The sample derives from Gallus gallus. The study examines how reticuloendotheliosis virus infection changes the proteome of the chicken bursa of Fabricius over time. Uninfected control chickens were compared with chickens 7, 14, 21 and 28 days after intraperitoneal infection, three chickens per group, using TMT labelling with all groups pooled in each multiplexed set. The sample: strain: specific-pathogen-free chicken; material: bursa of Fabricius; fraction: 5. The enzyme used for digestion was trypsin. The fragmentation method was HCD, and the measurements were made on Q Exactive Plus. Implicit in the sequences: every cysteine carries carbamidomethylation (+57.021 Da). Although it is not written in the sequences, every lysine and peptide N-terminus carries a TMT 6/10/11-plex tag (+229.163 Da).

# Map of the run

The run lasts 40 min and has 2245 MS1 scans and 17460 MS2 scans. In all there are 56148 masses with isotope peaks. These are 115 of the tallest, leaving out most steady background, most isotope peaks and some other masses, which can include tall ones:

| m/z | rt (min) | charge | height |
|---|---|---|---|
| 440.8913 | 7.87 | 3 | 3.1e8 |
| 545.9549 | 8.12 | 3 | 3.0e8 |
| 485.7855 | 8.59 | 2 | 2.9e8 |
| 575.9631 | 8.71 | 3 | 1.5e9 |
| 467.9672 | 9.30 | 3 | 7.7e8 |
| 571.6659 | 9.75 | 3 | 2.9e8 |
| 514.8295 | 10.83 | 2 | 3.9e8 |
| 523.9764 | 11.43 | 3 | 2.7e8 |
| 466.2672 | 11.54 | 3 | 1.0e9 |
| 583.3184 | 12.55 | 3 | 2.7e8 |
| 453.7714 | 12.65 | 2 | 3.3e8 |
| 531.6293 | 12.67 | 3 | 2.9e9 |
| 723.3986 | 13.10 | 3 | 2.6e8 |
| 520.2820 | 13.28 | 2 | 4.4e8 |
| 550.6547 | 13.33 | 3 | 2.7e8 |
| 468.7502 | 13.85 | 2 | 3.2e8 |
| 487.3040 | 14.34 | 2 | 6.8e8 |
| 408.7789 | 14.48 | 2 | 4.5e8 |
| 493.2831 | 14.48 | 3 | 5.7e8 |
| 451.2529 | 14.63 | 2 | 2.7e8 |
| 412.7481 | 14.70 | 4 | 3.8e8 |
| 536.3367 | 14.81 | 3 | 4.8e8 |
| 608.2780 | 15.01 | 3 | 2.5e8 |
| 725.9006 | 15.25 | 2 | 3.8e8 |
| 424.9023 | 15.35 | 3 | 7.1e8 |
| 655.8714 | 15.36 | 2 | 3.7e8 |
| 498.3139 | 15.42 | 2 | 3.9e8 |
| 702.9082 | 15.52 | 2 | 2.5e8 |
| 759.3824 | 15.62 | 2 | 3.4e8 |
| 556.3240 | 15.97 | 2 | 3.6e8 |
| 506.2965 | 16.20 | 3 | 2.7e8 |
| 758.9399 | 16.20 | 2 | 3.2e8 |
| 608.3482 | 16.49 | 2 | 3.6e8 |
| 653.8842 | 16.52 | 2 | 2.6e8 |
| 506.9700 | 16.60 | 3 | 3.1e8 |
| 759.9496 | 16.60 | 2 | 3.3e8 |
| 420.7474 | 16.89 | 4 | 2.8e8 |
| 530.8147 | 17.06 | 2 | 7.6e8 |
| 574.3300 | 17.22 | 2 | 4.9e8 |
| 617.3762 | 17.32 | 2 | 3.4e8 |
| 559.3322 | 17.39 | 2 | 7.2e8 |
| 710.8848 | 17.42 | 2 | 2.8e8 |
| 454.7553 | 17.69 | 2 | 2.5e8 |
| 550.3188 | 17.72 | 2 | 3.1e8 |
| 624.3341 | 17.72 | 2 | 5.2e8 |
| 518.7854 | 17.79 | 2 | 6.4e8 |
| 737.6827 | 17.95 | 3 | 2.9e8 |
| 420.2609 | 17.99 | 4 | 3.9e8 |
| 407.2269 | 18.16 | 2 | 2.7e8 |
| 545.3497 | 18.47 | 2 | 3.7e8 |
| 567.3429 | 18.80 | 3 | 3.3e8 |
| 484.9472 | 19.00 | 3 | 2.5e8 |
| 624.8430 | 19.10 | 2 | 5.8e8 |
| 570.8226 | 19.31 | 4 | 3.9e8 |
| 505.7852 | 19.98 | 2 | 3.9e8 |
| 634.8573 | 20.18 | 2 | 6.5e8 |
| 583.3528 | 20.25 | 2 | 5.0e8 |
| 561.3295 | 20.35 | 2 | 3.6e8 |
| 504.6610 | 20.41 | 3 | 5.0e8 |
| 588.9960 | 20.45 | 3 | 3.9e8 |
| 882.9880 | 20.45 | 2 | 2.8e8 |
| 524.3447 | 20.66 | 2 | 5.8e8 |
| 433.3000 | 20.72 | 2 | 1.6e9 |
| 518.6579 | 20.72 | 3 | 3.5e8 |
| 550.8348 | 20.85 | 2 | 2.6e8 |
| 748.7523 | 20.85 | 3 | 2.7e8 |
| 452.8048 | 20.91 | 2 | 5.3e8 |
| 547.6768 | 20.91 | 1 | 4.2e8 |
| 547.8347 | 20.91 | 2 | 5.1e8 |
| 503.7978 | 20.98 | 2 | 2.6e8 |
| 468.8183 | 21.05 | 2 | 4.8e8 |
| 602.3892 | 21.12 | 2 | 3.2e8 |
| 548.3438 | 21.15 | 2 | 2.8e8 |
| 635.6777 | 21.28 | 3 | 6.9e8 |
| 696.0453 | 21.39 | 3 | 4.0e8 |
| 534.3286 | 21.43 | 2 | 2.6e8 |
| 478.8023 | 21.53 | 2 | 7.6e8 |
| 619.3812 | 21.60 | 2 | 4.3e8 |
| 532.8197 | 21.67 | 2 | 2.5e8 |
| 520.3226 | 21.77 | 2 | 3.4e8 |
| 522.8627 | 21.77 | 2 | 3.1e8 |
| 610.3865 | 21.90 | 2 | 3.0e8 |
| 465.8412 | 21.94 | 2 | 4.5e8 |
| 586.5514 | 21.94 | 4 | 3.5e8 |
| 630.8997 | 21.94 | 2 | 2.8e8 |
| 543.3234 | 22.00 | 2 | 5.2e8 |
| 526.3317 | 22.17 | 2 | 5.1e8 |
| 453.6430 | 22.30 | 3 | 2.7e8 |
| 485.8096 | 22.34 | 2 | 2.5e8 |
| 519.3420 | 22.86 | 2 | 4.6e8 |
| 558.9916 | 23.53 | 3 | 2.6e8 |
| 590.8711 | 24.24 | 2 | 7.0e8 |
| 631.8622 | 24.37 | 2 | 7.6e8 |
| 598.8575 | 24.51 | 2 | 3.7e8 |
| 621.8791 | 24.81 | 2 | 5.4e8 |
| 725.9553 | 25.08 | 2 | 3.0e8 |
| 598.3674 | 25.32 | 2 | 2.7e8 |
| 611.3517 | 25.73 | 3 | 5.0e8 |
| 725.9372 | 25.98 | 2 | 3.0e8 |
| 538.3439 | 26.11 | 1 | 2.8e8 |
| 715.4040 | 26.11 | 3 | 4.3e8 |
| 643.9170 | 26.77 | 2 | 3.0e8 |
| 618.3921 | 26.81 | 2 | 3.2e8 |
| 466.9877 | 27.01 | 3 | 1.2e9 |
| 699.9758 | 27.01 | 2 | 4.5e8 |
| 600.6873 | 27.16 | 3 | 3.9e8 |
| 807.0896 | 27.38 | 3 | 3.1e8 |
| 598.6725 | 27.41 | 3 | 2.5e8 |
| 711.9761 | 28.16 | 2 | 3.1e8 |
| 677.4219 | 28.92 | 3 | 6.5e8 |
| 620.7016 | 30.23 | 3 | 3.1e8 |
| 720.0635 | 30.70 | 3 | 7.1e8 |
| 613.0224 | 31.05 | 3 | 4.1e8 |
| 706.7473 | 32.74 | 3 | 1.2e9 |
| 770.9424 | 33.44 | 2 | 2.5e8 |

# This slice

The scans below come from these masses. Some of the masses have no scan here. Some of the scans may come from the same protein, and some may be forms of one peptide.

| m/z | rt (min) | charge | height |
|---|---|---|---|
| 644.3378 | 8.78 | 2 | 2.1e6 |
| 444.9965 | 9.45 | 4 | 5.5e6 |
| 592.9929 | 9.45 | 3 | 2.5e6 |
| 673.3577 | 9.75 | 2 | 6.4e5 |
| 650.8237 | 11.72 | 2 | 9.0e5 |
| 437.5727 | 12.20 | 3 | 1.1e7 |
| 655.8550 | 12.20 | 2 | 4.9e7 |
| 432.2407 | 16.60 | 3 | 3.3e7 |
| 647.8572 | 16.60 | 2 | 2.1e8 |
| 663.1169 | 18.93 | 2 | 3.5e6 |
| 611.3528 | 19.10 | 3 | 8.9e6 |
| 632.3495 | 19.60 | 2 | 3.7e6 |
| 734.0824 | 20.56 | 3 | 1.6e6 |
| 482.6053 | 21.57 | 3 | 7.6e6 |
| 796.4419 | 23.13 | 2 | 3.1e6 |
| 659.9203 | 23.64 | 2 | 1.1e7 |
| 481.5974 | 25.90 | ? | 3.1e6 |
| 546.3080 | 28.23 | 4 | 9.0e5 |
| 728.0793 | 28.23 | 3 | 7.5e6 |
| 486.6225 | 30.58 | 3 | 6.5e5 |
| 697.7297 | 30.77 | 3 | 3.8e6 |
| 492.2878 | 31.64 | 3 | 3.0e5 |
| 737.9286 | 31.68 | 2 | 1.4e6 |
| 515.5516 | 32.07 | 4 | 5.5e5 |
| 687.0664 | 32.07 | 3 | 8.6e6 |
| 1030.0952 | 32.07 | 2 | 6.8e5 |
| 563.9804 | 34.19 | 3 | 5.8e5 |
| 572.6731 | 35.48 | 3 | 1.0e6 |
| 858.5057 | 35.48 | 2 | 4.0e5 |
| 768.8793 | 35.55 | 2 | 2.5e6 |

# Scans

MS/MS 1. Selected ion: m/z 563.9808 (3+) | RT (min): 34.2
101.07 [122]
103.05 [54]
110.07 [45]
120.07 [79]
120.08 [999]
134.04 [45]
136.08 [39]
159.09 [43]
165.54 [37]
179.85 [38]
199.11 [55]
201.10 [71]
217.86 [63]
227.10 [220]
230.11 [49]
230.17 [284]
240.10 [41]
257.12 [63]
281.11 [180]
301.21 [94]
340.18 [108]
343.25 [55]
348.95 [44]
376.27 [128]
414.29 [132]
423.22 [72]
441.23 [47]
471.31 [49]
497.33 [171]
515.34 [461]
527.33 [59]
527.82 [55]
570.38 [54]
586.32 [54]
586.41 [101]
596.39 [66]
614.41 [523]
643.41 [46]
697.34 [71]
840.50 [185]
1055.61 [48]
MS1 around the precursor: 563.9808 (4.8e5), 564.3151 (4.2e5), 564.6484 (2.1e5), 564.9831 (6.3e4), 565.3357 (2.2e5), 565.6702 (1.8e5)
Proposed peptide: unknown

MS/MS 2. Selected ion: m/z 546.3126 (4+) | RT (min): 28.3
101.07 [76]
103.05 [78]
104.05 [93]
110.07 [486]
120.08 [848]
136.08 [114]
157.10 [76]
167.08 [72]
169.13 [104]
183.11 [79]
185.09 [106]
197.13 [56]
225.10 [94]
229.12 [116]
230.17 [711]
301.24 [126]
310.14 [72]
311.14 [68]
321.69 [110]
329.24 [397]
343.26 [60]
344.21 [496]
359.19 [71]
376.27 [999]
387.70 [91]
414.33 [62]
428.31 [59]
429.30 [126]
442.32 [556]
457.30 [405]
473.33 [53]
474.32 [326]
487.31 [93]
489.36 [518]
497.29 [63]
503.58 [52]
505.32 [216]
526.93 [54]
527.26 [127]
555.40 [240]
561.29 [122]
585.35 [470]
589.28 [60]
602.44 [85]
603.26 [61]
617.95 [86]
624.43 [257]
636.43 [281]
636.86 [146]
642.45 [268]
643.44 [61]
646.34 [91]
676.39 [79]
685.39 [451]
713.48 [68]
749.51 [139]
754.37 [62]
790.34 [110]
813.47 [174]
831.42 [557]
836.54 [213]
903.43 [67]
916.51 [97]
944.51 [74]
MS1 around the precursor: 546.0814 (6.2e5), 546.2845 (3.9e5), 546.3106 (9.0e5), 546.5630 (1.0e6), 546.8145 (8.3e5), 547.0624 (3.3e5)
Proposed peptide: NLQLDPPDSHSLFLK
Chance of being right: 99%
Also possible: none close
Protein: Crystallin zeta like 1 (CRYZL1, A0A8V0YEC1)
Peaks accounted for: y1 at 376.27, y2 at 489.36, y3 at 636.43, y4 at 749.51, y5 at 836.54, y6^2 at 487.31, y9^2 at 636.86, y10^2 at 685.39, b1 at 344.21, b2 at 457.30, b3 at 585.35, b5 at 813.47, y10-18^2 at 676.39, a2 at 429.30, int. SH at 225.10, int. LD at 229.12, int. DPP at 310.14, imm(Q) at 101.07, imm(H) at 110.07, imm(F) at 120.08, tag ion at 230.17

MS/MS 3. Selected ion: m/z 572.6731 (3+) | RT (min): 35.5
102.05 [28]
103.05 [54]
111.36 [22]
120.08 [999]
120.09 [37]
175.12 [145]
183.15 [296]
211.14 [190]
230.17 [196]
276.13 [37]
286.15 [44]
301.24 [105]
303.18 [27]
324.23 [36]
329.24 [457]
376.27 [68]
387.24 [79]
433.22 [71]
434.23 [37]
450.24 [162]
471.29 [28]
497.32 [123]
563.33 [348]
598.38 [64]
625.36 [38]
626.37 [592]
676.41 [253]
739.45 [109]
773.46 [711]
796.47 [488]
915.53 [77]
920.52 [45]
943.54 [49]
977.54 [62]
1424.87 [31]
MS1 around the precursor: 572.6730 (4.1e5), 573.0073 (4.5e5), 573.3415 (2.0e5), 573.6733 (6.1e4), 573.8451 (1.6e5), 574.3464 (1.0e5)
Proposed peptide: VPAELGFPIIFQR
Chance of being right: 99%
Also possible: none close
Protein: Inositol 1,4,5-trisphosphate receptor-interacting protein (ITPRIP, A0A8V0ZI81)
Peaks accounted for: y1 at 175.12, y2 at 303.18, y3 at 450.24, y4 at 563.33, y5 at 676.41, y6 at 773.46, y6^2 at 387.24, b1 at 329.24, b3 at 497.32, b4 at 626.37, b5 at 739.45, b6 at 796.47, b7 at 943.54, y2-17 at 286.15, y3-17 at 433.22, a1 at 301.24, a4 at 598.38, int. PI-28 at 183.15, int. PI at 211.14, int. FQ at 276.13, int. PII at 324.23, int. FPII at 471.29, imm(E) at 102.05, imm(F) at 120.08, tag ion at 230.17

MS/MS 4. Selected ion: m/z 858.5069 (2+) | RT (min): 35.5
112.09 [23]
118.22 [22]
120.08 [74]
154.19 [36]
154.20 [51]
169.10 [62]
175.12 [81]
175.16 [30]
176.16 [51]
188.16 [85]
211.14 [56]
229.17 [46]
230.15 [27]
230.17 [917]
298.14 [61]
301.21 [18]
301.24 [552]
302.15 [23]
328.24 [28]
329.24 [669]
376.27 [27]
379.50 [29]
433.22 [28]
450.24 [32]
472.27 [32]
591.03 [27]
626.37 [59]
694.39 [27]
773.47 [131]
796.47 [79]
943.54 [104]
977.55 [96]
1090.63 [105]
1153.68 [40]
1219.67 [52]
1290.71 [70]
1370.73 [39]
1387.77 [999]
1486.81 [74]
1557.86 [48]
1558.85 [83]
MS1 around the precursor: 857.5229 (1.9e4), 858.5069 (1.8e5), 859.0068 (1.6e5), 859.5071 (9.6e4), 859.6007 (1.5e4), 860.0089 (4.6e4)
The same neutral mass as scan 3, at another charge and at about the same time. Recurring here: scan 3's b1, b4, b6, b7, y1, y3 and y6.
Proposed peptide: VPAELGFPIIFQR
Chance of being right: 99%
Also possible: none close
Protein: Inositol 1,4,5-trisphosphate receptor-interacting protein (ITPRIP, A0A8V0ZI81)
Peaks accounted for: y1 at 175.12, y3 at 450.24, y6 at 773.47, y8 at 977.55, y9 at 1090.63, y10 at 1219.67, y11 at 1290.71, y12 at 1387.77, y12^2 at 694.39, b1 at 329.24, b4 at 626.37, b6 at 796.47, b7 at 943.54, b9 at 1153.68, y3-17 at 433.22, y12-17 at 1370.73, a1 at 301.24, int. PA at 169.10, int. PI at 211.14, int. PAE at 298.14, int. GFP at 302.15, imm(R-17) at 112.09, imm(F) at 120.08, tag ion at 230.17

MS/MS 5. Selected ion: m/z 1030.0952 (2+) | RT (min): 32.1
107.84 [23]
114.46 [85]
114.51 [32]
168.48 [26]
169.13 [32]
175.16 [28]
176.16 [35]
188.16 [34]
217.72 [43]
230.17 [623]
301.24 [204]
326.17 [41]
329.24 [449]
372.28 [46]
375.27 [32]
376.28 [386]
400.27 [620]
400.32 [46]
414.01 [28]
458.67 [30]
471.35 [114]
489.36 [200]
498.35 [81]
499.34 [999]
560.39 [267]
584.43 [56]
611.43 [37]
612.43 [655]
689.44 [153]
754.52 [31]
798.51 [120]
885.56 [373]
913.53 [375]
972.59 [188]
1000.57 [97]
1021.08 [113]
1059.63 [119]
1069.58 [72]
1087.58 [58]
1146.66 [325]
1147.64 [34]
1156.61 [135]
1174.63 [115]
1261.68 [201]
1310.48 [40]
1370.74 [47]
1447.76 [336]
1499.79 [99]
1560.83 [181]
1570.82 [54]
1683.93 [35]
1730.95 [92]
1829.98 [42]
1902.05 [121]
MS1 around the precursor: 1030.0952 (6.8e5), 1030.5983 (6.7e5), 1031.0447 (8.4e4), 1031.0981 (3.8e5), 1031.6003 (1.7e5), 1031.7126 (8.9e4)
Proposed peptide: VAVIWDSSSPVEALK
Chance of being right: 99%
Also possible: none close
Protein: Anamorsin (CIAPIN1, Q5ZJA2)
Peaks accounted for: y1 at 376.28, y2 at 489.36, y3 at 560.39, y4 at 689.44, y6 at 885.56, y7 at 972.59, y8 at 1059.63, y9 at 1146.66, y10 at 1261.68, y11 at 1447.76, y12 at 1560.83, y14 at 1730.95, b1 at 329.24, b2 at 400.27, b3 at 499.34, b4 at 612.43, b5 at 798.51, b6 at 913.53, b7 at 1000.57, b8 at 1087.58, b9 at 1174.63, b11 at 1370.74, b12 at 1499.79, b13 at 1570.82, b14 at 1683.93, b8-18 at 1069.58, b9-18 at 1156.61, a1 at 301.24, a2 at 372.28, a3 at 471.35, a4 at 584.43, prec-18^2 at 1021.08, int. PVE at 326.17, tag ion at 230.17

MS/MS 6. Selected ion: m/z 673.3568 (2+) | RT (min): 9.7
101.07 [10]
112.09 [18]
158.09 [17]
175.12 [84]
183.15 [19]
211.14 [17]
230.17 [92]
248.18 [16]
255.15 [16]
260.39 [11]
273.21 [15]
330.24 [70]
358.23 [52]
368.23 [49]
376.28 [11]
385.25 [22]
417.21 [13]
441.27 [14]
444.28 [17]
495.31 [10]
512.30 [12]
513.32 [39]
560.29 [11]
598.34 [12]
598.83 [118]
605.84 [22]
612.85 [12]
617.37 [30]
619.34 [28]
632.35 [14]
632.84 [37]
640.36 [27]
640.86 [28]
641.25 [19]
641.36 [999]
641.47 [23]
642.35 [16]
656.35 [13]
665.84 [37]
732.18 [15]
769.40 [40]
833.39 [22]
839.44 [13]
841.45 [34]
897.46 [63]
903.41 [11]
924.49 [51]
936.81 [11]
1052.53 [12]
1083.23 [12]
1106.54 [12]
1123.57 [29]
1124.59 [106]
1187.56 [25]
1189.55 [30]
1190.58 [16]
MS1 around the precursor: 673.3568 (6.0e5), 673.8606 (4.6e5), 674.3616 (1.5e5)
Proposed peptide: QM(+15.99)AQEQPLR
Chance of being right: 99%
Also possible: none close
Protein: [histone H3]-lysine(9) N-methyltransferase (EHMT1, A0A3Q2U3H4)
Peaks accounted for: y1 at 175.12, y3 at 385.25, y4 at 513.32, y5 at 642.35, y7 at 841.45, b1 at 358.23, b5 at 833.39, y1-17 at 158.09, y3-17 at 368.23, y4-18 at 495.31, y8-64 at 924.49, b2-64 at 441.27, b3-64 at 512.30, b4-64 at 640.36, b5-64 at 769.40, b6-64 at 897.46, a1 at 330.24, prec-64^2 at 641.36, imm(Q) at 101.07, imm(R-17) at 112.09, tag ion at 230.17

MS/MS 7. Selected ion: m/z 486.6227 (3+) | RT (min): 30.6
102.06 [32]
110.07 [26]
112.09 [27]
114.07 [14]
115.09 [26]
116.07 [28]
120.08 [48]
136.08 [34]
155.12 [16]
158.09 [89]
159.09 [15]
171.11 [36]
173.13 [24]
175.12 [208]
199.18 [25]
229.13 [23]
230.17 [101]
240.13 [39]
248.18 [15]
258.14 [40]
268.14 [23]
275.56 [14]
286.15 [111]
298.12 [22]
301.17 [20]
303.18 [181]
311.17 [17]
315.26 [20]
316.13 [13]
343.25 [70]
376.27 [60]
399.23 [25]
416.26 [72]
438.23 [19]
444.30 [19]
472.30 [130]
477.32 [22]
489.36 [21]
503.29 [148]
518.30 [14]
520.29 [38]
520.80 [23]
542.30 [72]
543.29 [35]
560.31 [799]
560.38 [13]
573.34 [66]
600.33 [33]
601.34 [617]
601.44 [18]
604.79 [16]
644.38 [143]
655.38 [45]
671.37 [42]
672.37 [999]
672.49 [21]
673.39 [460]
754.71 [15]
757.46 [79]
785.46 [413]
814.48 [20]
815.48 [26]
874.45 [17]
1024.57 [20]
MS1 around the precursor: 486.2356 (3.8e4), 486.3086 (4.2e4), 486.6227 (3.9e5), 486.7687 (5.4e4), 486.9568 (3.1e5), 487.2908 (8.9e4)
Proposed peptide: LEEAILGSIGAR
Chance of being right: 99%
Also possible: none close
Protein: Dedicator of cytokinesis 7 (DOCK7, A0A8V0ZYC9)
Peaks accounted for: y1 at 175.12, y3 at 303.18, y4 at 416.26, y5 at 503.29, y6 at 560.31, y7 at 673.39, b1 at 343.25, b2 at 472.30, b3 at 601.34, b4 at 672.37, b5 at 785.46, y1-17 at 158.09, y2-17 at 229.13, y3-17 at 286.15, y4-17 at 399.23, y6-18 at 542.30, y6-17 at 543.29, y7-18 at 655.38, b8-18 at 1024.57, a1 at 315.26, a2 at 444.30, a3 at 573.34, a4 at 644.38, a5 at 757.46, int. LG at 171.11, int. LGS-18 at 240.13, int. LGS at 258.14, imm(E) at 102.06, imm(R-17) at 112.09, tag ion at 230.17

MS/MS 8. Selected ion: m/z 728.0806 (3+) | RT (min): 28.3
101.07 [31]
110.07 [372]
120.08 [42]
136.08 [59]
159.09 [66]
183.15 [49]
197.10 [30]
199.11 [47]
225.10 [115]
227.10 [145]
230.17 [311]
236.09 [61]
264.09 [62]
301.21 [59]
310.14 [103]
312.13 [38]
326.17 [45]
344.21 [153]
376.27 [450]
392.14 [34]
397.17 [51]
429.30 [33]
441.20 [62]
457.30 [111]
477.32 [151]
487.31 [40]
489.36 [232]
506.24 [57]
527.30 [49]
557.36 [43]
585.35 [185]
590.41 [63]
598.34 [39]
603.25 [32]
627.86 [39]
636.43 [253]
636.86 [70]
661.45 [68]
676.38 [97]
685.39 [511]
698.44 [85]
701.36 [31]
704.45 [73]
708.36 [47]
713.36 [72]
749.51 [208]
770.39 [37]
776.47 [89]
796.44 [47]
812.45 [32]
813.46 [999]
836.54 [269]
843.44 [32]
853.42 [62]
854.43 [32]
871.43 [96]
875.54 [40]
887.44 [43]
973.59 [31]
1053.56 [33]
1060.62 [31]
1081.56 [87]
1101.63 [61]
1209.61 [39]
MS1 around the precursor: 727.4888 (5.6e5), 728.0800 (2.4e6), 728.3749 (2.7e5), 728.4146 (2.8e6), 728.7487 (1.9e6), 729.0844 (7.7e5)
Same neutral mass as scan 2, in a different charge state and at about the same time. Shared peaks include that scan's y1, y2, y3, y4, y5, y6^2, y9^2 and y10^2.
Proposed peptide: NLQLDPPDSHSLFLK
Chance of being right: 99%
Also possible: none close
Protein: Crystallin zeta like 1 (CRYZL1, A0A8V0YEC1)
Peaks accounted for: y1 at 376.27, y2 at 489.36, y3 at 636.43, y4 at 749.51, y5 at 836.54, y6 at 973.59, y6^2 at 487.31, y7 at 1060.62, y9^2 at 636.86, y10^2 at 685.39, b1 at 344.21, b2 at 457.30, b3 at 585.35, b4 at 698.44, b5 at 813.46, y9-18^2 at 627.86, y10-18^2 at 676.38, b5-17 at 796.44, b11-18^2 at 708.36, a2 at 429.30, a3 at 557.36, int. SH-28 at 197.10, int. SH at 225.10, int. DPP at 310.14, int. SHS at 312.13, int. LDP at 326.17, int. PPDS at 397.17, imm(Q) at 101.07, imm(H) at 110.07, imm(F) at 120.08, tag ion at 230.17

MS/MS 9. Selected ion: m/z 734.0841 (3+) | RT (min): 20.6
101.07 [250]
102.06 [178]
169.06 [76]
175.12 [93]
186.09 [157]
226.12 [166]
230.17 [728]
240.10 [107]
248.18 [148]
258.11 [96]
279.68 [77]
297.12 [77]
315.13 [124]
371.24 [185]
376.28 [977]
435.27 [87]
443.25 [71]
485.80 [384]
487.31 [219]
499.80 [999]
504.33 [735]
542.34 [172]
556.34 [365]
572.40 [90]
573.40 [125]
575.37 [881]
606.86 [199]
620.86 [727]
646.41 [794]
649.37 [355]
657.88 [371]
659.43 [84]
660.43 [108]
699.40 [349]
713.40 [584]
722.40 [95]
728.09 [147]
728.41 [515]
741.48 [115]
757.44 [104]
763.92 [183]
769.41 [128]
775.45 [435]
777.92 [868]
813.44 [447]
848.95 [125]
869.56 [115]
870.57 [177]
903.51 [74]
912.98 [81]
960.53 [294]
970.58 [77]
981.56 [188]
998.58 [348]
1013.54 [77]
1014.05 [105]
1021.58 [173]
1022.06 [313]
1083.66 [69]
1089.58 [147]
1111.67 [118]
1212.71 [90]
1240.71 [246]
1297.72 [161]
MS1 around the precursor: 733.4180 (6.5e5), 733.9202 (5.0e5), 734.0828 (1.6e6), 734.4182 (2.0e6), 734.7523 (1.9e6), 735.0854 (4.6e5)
Proposed peptide: LRLEQEIEGQEAAQK
Chance of being right: 99%
Also possible: none close
Protein: Inositol 1,4,5-trisphosphate receptor-interacting protein (ITPRIP, A0A8V0ZI81)
Peaks accounted for: y1 at 376.28, y2 at 504.33, y3 at 575.37, y4 at 646.41, y5 at 775.45, y6 at 903.51, y7 at 960.53, y8 at 1089.58, b4 at 741.48, b4^2 at 371.24, b5^2 at 435.27, b6 at 998.58, b6^2 at 499.80, b7 at 1111.67, b7^2 at 556.34, b8 at 1240.71, b8^2 at 620.86, b9 at 1297.72, b9^2 at 649.37, b10^2 at 713.40, b11^2 at 777.92, b12^2 at 813.44, b13^2 at 848.95, b14^2 at 912.98, y2-17 at 487.31, y3-17^2 at 279.68, y5-18 at 757.44, y6-18^2 at 443.25, b6-17 at 981.56, b11-17^2 at 769.41, a6 at 970.58, a8 at 1212.71, prec-18^3 at 728.09, prec-17^3 at 728.41, int. GQ at 186.09, int. EQ-18 at 240.10, int. EQ at 258.11, int. EGQ-18 at 297.12, int. EGQ at 315.13, imm(Q) at 101.07, imm(E) at 102.06, tag ion at 230.17

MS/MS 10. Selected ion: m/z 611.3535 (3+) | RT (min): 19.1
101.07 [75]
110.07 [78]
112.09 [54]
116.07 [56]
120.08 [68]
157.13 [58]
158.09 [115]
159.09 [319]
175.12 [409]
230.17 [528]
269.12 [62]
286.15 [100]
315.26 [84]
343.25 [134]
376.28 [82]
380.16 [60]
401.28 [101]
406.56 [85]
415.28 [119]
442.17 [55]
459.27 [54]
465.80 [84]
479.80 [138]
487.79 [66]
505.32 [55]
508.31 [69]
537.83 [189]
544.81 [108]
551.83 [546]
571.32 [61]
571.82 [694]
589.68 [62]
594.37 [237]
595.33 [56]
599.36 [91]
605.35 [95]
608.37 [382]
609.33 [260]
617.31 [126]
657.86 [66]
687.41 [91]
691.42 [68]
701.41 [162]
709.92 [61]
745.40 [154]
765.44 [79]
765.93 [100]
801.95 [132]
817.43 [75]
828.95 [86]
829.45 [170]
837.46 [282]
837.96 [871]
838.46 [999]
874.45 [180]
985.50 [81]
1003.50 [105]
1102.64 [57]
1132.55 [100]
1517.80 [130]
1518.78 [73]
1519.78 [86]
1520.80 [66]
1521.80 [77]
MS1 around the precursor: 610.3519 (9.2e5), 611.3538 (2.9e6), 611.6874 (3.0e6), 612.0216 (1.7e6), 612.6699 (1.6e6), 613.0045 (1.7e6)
Proposed peptide: LKEEGSIWQQR
Chance of being right: 99%
Also possible: none close
Protein: Golgin A2 (GOLGA2, A0A8V1AJE2)
Peaks accounted for: y1 at 175.12, y4 at 617.31, y6 at 817.43, y7 at 874.45, y8 at 1003.50, y9 at 1132.55, y10^2 at 745.40, b1 at 343.25, b3^2 at 415.28, b4^2 at 479.80, b5^2 at 508.31, b6 at 1102.64, b6^2 at 551.83, b7^2 at 608.37, b8^2 at 701.41, b9^2 at 765.44, y1-17 at 158.09, y2-17 at 286.15, b7-18^2 at 599.36, a1 at 315.26, prec-18^3 at 605.35, imm(Q) at 101.07, imm(R-17) at 112.09, imm(W) at 159.09, tag ion at 230.17, b9^2 iso1 at 765.93

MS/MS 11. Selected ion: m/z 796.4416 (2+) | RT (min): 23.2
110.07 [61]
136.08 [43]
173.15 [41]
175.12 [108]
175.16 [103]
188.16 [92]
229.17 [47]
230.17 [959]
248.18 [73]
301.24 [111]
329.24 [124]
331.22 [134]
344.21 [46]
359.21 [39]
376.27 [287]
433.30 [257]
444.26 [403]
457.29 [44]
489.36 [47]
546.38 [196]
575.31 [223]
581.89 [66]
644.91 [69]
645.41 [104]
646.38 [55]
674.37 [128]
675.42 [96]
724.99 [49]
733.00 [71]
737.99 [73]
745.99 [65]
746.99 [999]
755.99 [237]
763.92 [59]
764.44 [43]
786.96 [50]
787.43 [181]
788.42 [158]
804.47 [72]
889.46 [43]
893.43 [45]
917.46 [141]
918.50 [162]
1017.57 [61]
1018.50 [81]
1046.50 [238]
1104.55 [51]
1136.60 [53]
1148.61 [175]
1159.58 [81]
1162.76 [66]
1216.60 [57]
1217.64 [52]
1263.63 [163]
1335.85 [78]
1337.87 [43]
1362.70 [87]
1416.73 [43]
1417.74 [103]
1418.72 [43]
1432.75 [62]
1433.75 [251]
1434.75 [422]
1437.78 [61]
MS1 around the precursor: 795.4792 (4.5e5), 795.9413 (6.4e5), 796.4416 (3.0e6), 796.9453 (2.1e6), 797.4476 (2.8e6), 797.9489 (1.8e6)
Proposed peptide: VDMVNEEIGK
Chance of being right: 99%
Also possible: none close
Protein: Elongation factor-like GTPase 1 (EFL1, F1NZK8)
Peaks accounted for: y1 at 376.27, y2 at 433.30, y3 at 546.38, y4 at 675.42, y5 at 804.47, y6 at 918.50, y7 at 1017.57, y8 at 1148.61, y9 at 1263.63, b1 at 329.24, b2 at 444.26, b3 at 575.31, b4 at 674.37, b5 at 788.42, b6 at 917.46, b7 at 1046.50, b8 at 1159.58, b9 at 1216.60, a1 at 301.24, a4 at 646.38, a6 at 889.46, a7 at 1018.50, prec-18^2 at 787.43, tag ion at 230.17

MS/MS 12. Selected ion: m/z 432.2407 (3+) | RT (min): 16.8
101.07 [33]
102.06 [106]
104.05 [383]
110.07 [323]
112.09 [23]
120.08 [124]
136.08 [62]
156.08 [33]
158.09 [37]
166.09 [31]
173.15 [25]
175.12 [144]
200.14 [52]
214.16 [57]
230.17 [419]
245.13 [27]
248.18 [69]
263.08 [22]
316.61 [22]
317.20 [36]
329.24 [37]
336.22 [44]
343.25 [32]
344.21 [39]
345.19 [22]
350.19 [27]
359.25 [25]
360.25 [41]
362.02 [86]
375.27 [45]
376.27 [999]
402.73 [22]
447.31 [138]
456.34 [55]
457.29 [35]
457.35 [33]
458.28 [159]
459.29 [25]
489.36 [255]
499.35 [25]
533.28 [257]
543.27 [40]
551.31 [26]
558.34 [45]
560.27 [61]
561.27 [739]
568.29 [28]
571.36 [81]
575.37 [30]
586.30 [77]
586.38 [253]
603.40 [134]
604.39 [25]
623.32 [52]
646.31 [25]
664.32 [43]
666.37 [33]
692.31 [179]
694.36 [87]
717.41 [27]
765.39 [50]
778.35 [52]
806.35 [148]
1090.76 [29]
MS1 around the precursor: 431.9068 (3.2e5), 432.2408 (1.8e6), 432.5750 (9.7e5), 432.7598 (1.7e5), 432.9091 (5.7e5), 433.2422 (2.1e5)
Proposed peptide: SDEMNLK
Chance of being right: 95%
Also possible: none close
Protein: Myosin light polypeptide 6 (MYL6, P02607)
Peaks accounted for: y1 at 376.27, y2 at 489.36, y3 at 603.40, b1 at 317.20, b3 at 561.27, b4 at 692.31, b5 at 806.35, y1-17 at 359.25, y3-17 at 586.38, y4-17 at 717.41, b3-18 at 543.27, a3 at 533.28, a4 at 664.32, a5 at 778.35, imm(E) at 102.06, imm(M) at 104.05, tag ion at 230.17

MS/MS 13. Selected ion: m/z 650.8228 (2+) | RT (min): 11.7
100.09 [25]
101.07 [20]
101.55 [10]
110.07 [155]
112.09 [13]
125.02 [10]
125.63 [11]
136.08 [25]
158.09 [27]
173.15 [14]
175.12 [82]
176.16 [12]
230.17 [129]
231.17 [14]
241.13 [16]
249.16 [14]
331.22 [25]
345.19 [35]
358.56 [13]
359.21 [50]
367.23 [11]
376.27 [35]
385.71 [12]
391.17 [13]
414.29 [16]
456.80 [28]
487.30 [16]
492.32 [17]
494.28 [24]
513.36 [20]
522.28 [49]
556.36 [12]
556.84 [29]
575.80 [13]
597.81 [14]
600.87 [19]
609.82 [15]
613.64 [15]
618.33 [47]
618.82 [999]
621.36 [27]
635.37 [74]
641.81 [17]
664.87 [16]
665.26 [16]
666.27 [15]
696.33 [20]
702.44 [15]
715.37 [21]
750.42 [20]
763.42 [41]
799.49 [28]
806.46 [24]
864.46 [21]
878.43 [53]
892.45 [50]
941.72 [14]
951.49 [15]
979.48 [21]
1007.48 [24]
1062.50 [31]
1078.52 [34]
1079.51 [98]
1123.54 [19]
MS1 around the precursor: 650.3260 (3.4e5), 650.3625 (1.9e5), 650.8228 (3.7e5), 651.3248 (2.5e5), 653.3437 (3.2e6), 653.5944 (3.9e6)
Proposed peptide: EYIQESM(+15.99)R
Chance of being right: 90%
Also possible: none close
Protein: Legumain (LGMN, A0A8V0YSF6)
Peaks accounted for: y1 at 175.12, b1 at 359.21, b2 at 522.28, b3 at 635.37, b4 at 763.42, b5 at 892.45, b6 at 979.48, y1-17 at 158.09, y3-64 at 345.19, y3-18 at 391.17, y6-64 at 715.37, a1 at 331.22, a2 at 494.28, a5 at 864.46, prec-64^2 at 618.82, prec-18^2 at 641.81, imm(Q) at 101.07, imm(R-17) at 112.09, imm(Y) at 136.08, tag ion at 230.17

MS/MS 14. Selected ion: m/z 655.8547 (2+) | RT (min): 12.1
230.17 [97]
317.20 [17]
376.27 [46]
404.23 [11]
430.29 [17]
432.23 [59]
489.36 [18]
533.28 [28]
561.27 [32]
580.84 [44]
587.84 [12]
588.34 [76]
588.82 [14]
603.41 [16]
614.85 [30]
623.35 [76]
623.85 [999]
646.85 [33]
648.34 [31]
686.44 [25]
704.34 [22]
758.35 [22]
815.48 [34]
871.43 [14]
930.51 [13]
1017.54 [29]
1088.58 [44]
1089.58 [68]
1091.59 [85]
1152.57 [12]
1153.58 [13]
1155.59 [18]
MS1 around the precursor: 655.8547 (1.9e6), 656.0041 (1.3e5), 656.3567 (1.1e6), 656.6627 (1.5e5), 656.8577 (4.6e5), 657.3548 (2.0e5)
Compared with scan 12, this peptide measures about 15.99 Da heavier. Recurring here: that scan's b1, b3, y1, y2 and y3.
Proposed peptide: SDEM(+15.99)NLK
Chance of being right: 90%
Also possible: none close
Protein: Myosin light polypeptide 6 (MYL6, P02607)
Peaks accounted for: y1 at 376.27, y2 at 489.36, y3 at 603.41, b1 at 317.20, b2 at 432.23, b3 at 561.27, y4-64 at 686.44, y5-64 at 815.48, y6-64 at 930.51, b5-64 at 758.35, b6-64 at 871.43, a2 at 404.23, a3 at 533.28, prec-64^2 at 623.85, prec-18^2 at 646.85, tag ion at 230.17

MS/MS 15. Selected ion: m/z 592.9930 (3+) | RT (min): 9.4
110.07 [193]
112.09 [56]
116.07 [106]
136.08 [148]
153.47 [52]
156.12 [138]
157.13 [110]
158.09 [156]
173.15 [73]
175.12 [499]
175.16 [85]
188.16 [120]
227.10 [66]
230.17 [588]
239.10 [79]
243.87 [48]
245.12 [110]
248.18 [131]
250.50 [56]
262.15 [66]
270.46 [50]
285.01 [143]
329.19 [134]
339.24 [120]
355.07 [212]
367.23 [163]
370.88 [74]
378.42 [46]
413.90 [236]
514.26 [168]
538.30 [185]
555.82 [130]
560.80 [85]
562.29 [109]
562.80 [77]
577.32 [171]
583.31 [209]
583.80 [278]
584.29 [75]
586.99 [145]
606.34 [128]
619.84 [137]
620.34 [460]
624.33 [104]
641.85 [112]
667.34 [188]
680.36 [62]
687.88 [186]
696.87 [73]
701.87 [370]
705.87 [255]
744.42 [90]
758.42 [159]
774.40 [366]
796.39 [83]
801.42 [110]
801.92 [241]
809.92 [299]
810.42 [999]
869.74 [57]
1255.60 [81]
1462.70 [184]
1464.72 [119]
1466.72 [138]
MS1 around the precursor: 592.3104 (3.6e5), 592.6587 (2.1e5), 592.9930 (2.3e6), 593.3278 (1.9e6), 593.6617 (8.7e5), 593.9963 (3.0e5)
Proposed peptide: HQEKEEYISR
Chance of being right: 99%
Also possible: none close
Protein: Golgin A2 (GOLGA2, A0A8V1AJE2)
Peaks accounted for: y1 at 175.12, y2 at 262.15, y4 at 538.30, y5 at 667.34, y6 at 796.39, y7^2 at 577.32, y8^2 at 641.85, y9^2 at 705.87, b1 at 367.23, b3 at 624.33, b5^2 at 555.82, b6^2 at 620.34, b7^2 at 701.87, b8^2 at 758.42, y1-17 at 158.09, y2-17 at 245.12, y9-18^2 at 696.87, a1 at 339.24, prec-18^3 at 586.99, imm(H) at 110.07, imm(R-17) at 112.09, imm(Y) at 136.08, tag ion at 230.17

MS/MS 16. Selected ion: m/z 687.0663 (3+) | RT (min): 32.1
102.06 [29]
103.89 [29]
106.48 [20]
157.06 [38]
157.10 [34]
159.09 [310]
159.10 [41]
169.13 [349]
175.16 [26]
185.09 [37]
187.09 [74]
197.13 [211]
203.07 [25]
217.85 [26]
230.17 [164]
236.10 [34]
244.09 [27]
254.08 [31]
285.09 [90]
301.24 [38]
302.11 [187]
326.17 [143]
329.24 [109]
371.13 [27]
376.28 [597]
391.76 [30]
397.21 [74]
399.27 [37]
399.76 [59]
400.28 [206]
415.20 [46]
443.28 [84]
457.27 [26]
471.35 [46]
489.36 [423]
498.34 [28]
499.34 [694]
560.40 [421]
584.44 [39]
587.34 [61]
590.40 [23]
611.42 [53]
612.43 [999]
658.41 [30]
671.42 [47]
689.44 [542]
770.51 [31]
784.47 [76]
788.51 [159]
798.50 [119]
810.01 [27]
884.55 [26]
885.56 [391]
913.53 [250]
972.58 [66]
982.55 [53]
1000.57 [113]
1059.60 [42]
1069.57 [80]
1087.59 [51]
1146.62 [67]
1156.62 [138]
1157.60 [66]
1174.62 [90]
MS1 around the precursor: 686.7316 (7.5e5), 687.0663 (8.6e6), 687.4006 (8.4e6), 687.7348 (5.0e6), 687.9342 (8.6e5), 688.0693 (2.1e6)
The same neutral mass as scan 5, in a different charge state and at about the same time. Shared peaks include that scan's b8, b9, y1, y2, y3, y4, y6 and y7.
Proposed peptide: VAVIWDSSSPVEALK
Chance of being right: 99%
Also possible: none close
Protein: Anamorsin (CIAPIN1, Q5ZJA2)
Peaks accounted for: y1 at 376.28, y2 at 489.36, y3 at 560.40, y4 at 689.44, y5 at 788.51, y6 at 885.56, y6^2 at 443.28, y7 at 972.58, b1 at 329.24, b2 at 400.28, b3 at 499.34, b4 at 612.43, b5 at 798.50, b6 at 913.53, b7 at 1000.57, b8 at 1087.59, b9 at 1174.62, y4-18 at 671.42, b7-18 at 982.55, b8-18 at 1069.57, b9-18 at 1156.62, a1 at 301.24, a3 at 471.35, a5 at 770.51, a8 at 1059.60, int. SP-28 at 157.10, int. PV-28 at 169.13, int. SP at 185.09, int. PV at 197.13, int. DS at 203.07, int. WD at 302.11, int. PVE at 326.17, int. PVEA at 397.21, int. IWD at 415.20, imm(E) at 102.06, imm(W) at 159.09, tag ion at 230.17

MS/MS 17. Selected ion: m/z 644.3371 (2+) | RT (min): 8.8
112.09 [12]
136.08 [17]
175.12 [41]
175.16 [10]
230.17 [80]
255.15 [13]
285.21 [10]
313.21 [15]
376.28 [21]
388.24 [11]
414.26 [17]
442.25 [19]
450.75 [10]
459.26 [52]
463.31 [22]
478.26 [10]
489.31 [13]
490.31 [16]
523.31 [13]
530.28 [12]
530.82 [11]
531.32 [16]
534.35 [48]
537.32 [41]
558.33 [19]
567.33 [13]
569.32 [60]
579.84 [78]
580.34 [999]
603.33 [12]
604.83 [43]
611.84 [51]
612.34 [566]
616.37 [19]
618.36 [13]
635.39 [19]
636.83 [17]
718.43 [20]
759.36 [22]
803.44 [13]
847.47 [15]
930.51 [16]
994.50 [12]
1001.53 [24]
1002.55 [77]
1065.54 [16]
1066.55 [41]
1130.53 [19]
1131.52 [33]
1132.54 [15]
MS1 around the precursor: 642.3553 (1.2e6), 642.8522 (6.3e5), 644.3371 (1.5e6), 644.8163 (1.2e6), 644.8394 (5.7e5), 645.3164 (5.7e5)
Proposed peptide: M(+15.99)EM(+15.99)TASK
Chance of being right: 65%
Also possible: none close
Protein: Queuine tRNA-ribosyltransferase accessory subunit 2 (QTRT2, Q5ZM96), if the peptide is right
Peaks accounted for: y1 at 376.28, y2 at 463.31, y3 at 534.35, y4 at 635.39, y4-17 at 618.36, y5-64 at 718.43, y6-64 at 847.47, b2-64 at 442.25, a2 at 478.26, prec-64^2 at 612.34, tag ion at 230.17

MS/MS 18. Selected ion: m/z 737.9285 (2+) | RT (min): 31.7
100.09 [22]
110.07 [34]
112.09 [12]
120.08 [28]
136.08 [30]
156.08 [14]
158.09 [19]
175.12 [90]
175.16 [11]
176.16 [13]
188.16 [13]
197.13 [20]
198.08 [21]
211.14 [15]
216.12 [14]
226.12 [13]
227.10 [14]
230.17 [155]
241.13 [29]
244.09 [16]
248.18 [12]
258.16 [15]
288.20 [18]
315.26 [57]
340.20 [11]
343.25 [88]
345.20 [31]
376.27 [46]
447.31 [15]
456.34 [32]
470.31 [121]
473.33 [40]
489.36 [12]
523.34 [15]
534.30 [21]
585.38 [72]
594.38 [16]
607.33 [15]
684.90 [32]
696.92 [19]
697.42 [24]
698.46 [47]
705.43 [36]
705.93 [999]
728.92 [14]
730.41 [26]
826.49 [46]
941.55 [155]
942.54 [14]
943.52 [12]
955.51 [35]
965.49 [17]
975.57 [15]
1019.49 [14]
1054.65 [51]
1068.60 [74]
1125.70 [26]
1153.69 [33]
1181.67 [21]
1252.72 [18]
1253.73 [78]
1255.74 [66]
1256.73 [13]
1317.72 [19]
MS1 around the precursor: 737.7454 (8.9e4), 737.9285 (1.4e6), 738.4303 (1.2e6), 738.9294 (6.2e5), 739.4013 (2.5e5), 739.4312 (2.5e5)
Proposed peptide: LLELQDLVM(+15.99)R
Chance of being right: 99%
Also possible: none close
Protein: Golgin A2 (GOLGA2, A0A8V1AJE2)
Peaks accounted for: y1 at 175.12, y4 at 534.30, b1 at 343.25, b2 at 456.34, b3 at 585.38, b4 at 698.46, b6 at 941.55, b7 at 1054.65, b8 at 1153.69, y1-17 at 158.09, y2-64 at 258.16, y4-64 at 470.31, y9-64 at 1068.60, a1 at 315.26, a8 at 1125.70, prec-64^2 at 705.93, prec-18^2 at 728.92, imm(R-17) at 112.09, tag ion at 230.17

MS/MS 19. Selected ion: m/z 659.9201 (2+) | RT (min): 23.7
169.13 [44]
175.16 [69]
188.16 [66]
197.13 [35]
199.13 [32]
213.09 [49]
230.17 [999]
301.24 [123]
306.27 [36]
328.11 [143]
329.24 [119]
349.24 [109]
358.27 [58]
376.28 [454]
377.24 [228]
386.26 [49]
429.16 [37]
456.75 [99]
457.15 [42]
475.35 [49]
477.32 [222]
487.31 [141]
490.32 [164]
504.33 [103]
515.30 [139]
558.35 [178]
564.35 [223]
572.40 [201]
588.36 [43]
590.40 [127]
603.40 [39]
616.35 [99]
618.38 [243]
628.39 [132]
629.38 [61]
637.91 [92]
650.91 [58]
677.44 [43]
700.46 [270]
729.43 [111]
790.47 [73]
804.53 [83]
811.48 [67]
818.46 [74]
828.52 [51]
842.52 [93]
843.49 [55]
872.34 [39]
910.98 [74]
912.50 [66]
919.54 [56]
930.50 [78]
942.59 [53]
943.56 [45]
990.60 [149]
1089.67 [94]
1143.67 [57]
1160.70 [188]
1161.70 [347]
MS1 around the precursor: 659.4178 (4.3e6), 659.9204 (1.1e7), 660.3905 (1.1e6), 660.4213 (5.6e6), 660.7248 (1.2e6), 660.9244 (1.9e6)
Proposed peptide: VGETLLTK
Chance of being right: 99%
Also possible: none close
Protein: Elongation factor-like GTPase 1 (EFL1, F1NZK8)
Peaks accounted for: y1 at 376.28, y2 at 477.32, y3 at 590.40, y5 at 804.53, y7 at 990.60, b1 at 329.24, b2 at 386.26, b3 at 515.30, b4 at 616.35, b5 at 729.43, b6 at 842.52, b7 at 943.56, y3-18 at 572.40, a1 at 301.24, a2 at 358.27, a3 at 487.31, prec-18^2 at 650.91, tag ion at 230.17

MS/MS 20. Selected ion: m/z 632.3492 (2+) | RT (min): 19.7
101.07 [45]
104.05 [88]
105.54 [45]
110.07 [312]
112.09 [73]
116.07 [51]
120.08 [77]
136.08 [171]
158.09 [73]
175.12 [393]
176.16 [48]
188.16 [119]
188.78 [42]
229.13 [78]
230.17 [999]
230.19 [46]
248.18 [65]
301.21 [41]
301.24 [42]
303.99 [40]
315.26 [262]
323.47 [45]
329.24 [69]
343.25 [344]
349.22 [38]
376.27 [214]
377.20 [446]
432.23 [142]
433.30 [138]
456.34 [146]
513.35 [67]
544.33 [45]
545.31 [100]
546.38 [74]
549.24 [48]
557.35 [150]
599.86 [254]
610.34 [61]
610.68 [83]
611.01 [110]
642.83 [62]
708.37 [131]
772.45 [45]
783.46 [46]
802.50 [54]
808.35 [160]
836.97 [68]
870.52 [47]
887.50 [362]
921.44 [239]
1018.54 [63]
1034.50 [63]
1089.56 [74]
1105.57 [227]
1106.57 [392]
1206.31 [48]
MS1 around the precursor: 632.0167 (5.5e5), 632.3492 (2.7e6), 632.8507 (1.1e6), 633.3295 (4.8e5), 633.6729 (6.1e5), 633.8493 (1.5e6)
Proposed peptide: ILGTTGDMAR
Chance of being right: 99%
Also possible: none close
Protein: Inositol 1,4,5-trisphosphate receptor-interacting protein (ITPRIP, A0A8V0ZI81)
Peaks accounted for: y1 at 175.12, y3 at 377.20, y5 at 549.24, y8 at 808.35, y9 at 921.44, b1 at 343.25, b2 at 456.34, b3 at 513.35, b7 at 887.50, b8 at 1018.54, y1-17 at 158.09, y2-17 at 229.13, a1 at 315.26, imm(M) at 104.05, imm(R-17) at 112.09, tag ion at 230.17

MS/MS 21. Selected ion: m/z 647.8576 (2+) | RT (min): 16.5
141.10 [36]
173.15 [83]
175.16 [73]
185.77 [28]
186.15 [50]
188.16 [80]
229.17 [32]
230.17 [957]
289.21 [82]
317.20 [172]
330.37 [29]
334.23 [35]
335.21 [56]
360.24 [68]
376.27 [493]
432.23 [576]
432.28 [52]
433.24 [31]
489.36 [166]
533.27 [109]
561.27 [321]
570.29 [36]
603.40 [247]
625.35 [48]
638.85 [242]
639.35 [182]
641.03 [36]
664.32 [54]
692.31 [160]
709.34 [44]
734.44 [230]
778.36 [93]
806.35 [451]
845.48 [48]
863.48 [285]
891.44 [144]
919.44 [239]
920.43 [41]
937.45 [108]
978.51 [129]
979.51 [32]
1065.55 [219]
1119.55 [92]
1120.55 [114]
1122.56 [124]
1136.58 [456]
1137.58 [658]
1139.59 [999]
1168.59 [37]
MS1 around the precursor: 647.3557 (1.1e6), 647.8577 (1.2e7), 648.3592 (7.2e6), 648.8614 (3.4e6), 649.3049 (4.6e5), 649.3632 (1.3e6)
The same neutral mass as scan 12, in a different charge state and at about the same time. Shared peaks include scan 12's b1, b3, b4, b5, y1, y2 and y3.
Proposed peptide: SDEMNLK
Chance of being right: 99%
Also possible: none close
Protein: Myosin light polypeptide 6 (MYL6, P02607)
Peaks accounted for: y1 at 376.27, y2 at 489.36, y3 at 603.40, y4 at 734.44, y5 at 863.48, y6 at 978.51, b1 at 317.20, b2 at 432.23, b3 at 561.27, b4 at 692.31, b5 at 806.35, b6 at 919.44, y5-18 at 845.48, a1 at 289.21, a3 at 533.27, a4 at 664.32, a5 at 778.36, a6 at 891.44, prec-18^2 at 638.85, prec-17^2 at 639.35, tag ion at 230.17

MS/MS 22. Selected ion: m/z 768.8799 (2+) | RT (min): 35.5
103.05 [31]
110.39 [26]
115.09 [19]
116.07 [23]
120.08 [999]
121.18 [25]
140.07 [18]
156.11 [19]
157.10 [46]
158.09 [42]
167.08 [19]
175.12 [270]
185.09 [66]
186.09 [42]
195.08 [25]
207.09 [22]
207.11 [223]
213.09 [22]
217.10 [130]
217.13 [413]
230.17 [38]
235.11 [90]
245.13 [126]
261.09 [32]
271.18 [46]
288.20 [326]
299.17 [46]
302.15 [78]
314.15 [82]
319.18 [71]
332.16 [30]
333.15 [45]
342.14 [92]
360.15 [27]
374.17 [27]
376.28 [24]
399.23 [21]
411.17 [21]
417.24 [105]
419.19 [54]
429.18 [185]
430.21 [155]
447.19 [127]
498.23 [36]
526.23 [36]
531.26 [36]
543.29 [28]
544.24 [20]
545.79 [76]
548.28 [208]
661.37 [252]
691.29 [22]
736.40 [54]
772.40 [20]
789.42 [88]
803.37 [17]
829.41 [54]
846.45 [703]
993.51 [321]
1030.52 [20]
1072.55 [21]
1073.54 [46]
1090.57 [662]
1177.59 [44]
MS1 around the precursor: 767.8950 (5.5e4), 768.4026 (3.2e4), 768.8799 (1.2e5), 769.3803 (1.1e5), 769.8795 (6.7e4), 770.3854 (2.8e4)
Proposed peptide: unknown

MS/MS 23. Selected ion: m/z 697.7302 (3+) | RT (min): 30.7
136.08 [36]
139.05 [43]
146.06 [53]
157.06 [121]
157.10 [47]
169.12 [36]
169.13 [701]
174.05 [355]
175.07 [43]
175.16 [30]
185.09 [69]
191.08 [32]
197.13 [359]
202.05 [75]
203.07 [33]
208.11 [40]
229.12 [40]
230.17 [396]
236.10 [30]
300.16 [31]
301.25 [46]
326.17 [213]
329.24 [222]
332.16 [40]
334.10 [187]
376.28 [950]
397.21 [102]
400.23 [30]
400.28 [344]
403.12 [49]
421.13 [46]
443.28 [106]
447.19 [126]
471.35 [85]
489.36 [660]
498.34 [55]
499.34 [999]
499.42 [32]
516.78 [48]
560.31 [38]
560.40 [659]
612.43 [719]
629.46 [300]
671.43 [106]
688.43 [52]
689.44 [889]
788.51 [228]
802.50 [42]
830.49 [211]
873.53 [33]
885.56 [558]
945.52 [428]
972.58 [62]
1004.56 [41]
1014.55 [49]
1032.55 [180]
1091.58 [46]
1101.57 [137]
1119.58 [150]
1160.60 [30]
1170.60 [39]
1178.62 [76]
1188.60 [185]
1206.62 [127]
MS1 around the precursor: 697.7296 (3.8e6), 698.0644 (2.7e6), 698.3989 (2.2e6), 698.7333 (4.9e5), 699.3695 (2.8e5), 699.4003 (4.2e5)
Relative to scan 16, the neutral mass is about 31.99 Da heavier. The peaks in common include scan 16's y1, y2, y3, y4, y5, y6, y6^2 and y7. Shifted by that mass: that scan's b5 to 830.49, b6 to 945.52, b7 to 1032.55, b8 to 1119.58, b9 to 1206.62.
Proposed peptide: VAVIW(+31.99)DSSSPVEALK
Chance of being right: 90%
Also possible: none close
Protein: Anamorsin (CIAPIN1, Q5ZJA2)
Peaks accounted for: y1 at 376.28, y2 at 489.36, y3 at 560.40, y4 at 689.44, y5 at 788.51, y6 at 885.56, y6^2 at 443.28, y7 at 972.58, b1 at 329.24, b2 at 400.28, b3 at 499.34, b4 at 612.43, b5 at 830.49, b6 at 945.52, b7 at 1032.55, b8 at 1119.58, b9 at 1206.62, y4-18 at 671.43, b7-18 at 1014.55, b8-18 at 1101.57, b9-18 at 1188.60, a1 at 301.25, a3 at 471.35, a5 at 802.50, a7 at 1004.56, a9 at 1178.62, int. SS-18 at 157.06, int. SP-28 at 157.10, int. PV-28 at 169.13, int. SS at 175.07, int. SP at 185.09, int. PV at 197.13, int. DS at 203.07, int. VE at 229.12, int. VEA at 300.16, int. PVE at 326.17, int. IW(+31.99) at 332.16, int. W(+31.99)D at 334.10, int. PVEA at 397.21, int. W(+31.99)DS-18 at 403.12, int. W(+31.99)DS at 421.13, int. IW(+31.99)D at 447.19, tag ion at 230.17

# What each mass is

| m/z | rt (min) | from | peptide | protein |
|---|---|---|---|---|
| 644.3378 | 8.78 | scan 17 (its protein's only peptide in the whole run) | M(+15.99)EM(+15.99)TASK (uncertain) | QTRT2, if the peptide is right (rests on one peptide) |
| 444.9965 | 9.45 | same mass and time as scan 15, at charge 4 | HQEKEEYISR | GOLGA2 |
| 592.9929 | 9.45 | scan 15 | HQEKEEYISR | GOLGA2 |
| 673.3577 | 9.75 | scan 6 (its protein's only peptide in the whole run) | QM(+15.99)AQEQPLR | EHMT1 (rests on one peptide) |
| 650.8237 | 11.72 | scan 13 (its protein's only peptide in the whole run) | EYIQESM(+15.99)R | LGMN (rests on one peptide) |
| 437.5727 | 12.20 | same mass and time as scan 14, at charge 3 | SDEM(+15.99)NLK | MYL6 |
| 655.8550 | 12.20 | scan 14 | SDEM(+15.99)NLK | MYL6 |
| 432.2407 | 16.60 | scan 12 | SDEMNLK | MYL6 |
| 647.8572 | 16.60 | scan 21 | SDEMNLK | MYL6 |
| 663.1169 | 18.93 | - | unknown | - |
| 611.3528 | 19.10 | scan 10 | LKEEGSIWQQR | GOLGA2 |
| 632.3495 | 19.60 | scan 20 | ILGTTGDMAR | ITPRIP |
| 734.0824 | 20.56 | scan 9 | LRLEQEIEGQEAAQK | ITPRIP |
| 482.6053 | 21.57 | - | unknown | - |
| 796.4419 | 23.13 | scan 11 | VDMVNEEIGK | EFL1 |
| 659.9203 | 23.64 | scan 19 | VGETLLTK | EFL1 |
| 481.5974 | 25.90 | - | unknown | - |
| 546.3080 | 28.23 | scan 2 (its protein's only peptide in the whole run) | NLQLDPPDSHSLFLK | CRYZL1 (rests on one peptide) |
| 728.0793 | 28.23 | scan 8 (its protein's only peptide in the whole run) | NLQLDPPDSHSLFLK | CRYZL1 (rests on one peptide) |
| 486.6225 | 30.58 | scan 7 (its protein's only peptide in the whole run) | LEEAILGSIGAR | DOCK7 (rests on one peptide) |
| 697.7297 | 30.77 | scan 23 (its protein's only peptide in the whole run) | VAVIW(+31.99)DSSSPVEALK | CIAPIN1 (rests on one peptide) |
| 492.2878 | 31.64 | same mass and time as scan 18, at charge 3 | LLELQDLVM(+15.99)R | GOLGA2 |
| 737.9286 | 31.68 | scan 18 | LLELQDLVM(+15.99)R | GOLGA2 |
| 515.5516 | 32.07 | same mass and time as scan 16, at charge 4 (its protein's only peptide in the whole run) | VAVIWDSSSPVEALK | CIAPIN1 (rests on one peptide) |
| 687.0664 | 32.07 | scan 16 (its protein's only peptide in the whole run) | VAVIWDSSSPVEALK | CIAPIN1 (rests on one peptide) |
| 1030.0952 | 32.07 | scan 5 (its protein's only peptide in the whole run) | VAVIWDSSSPVEALK | CIAPIN1 (rests on one peptide) |
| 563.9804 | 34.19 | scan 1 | unknown | - |
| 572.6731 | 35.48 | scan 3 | VPAELGFPIIFQR | ITPRIP |
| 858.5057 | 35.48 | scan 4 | VPAELGFPIIFQR | ITPRIP |
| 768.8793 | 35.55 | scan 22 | unknown | - |

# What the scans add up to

- Scans 3, 4, 9 and 20: 3 peptides of Inositol 1,4,5-trisphosphate receptor-interacting protein (ITPRIP, A0A8V0ZI81). These scans cover residues 106-120, 201-210 and 535-547 of its 602 residues.
- Scans 10, 15 and 18: 3 peptides of Golgin A2 (GOLGA2, A0A8V1AJE2). These scans cover residues 429-439, 893-902 and 914-923 of its 1050 residues.
- Scans 11 and 19: 2 peptides of Elongation factor-like GTPase 1 (EFL1, F1NZK8). These scans cover residues 705-714 and 904-911 of its 1139 residues.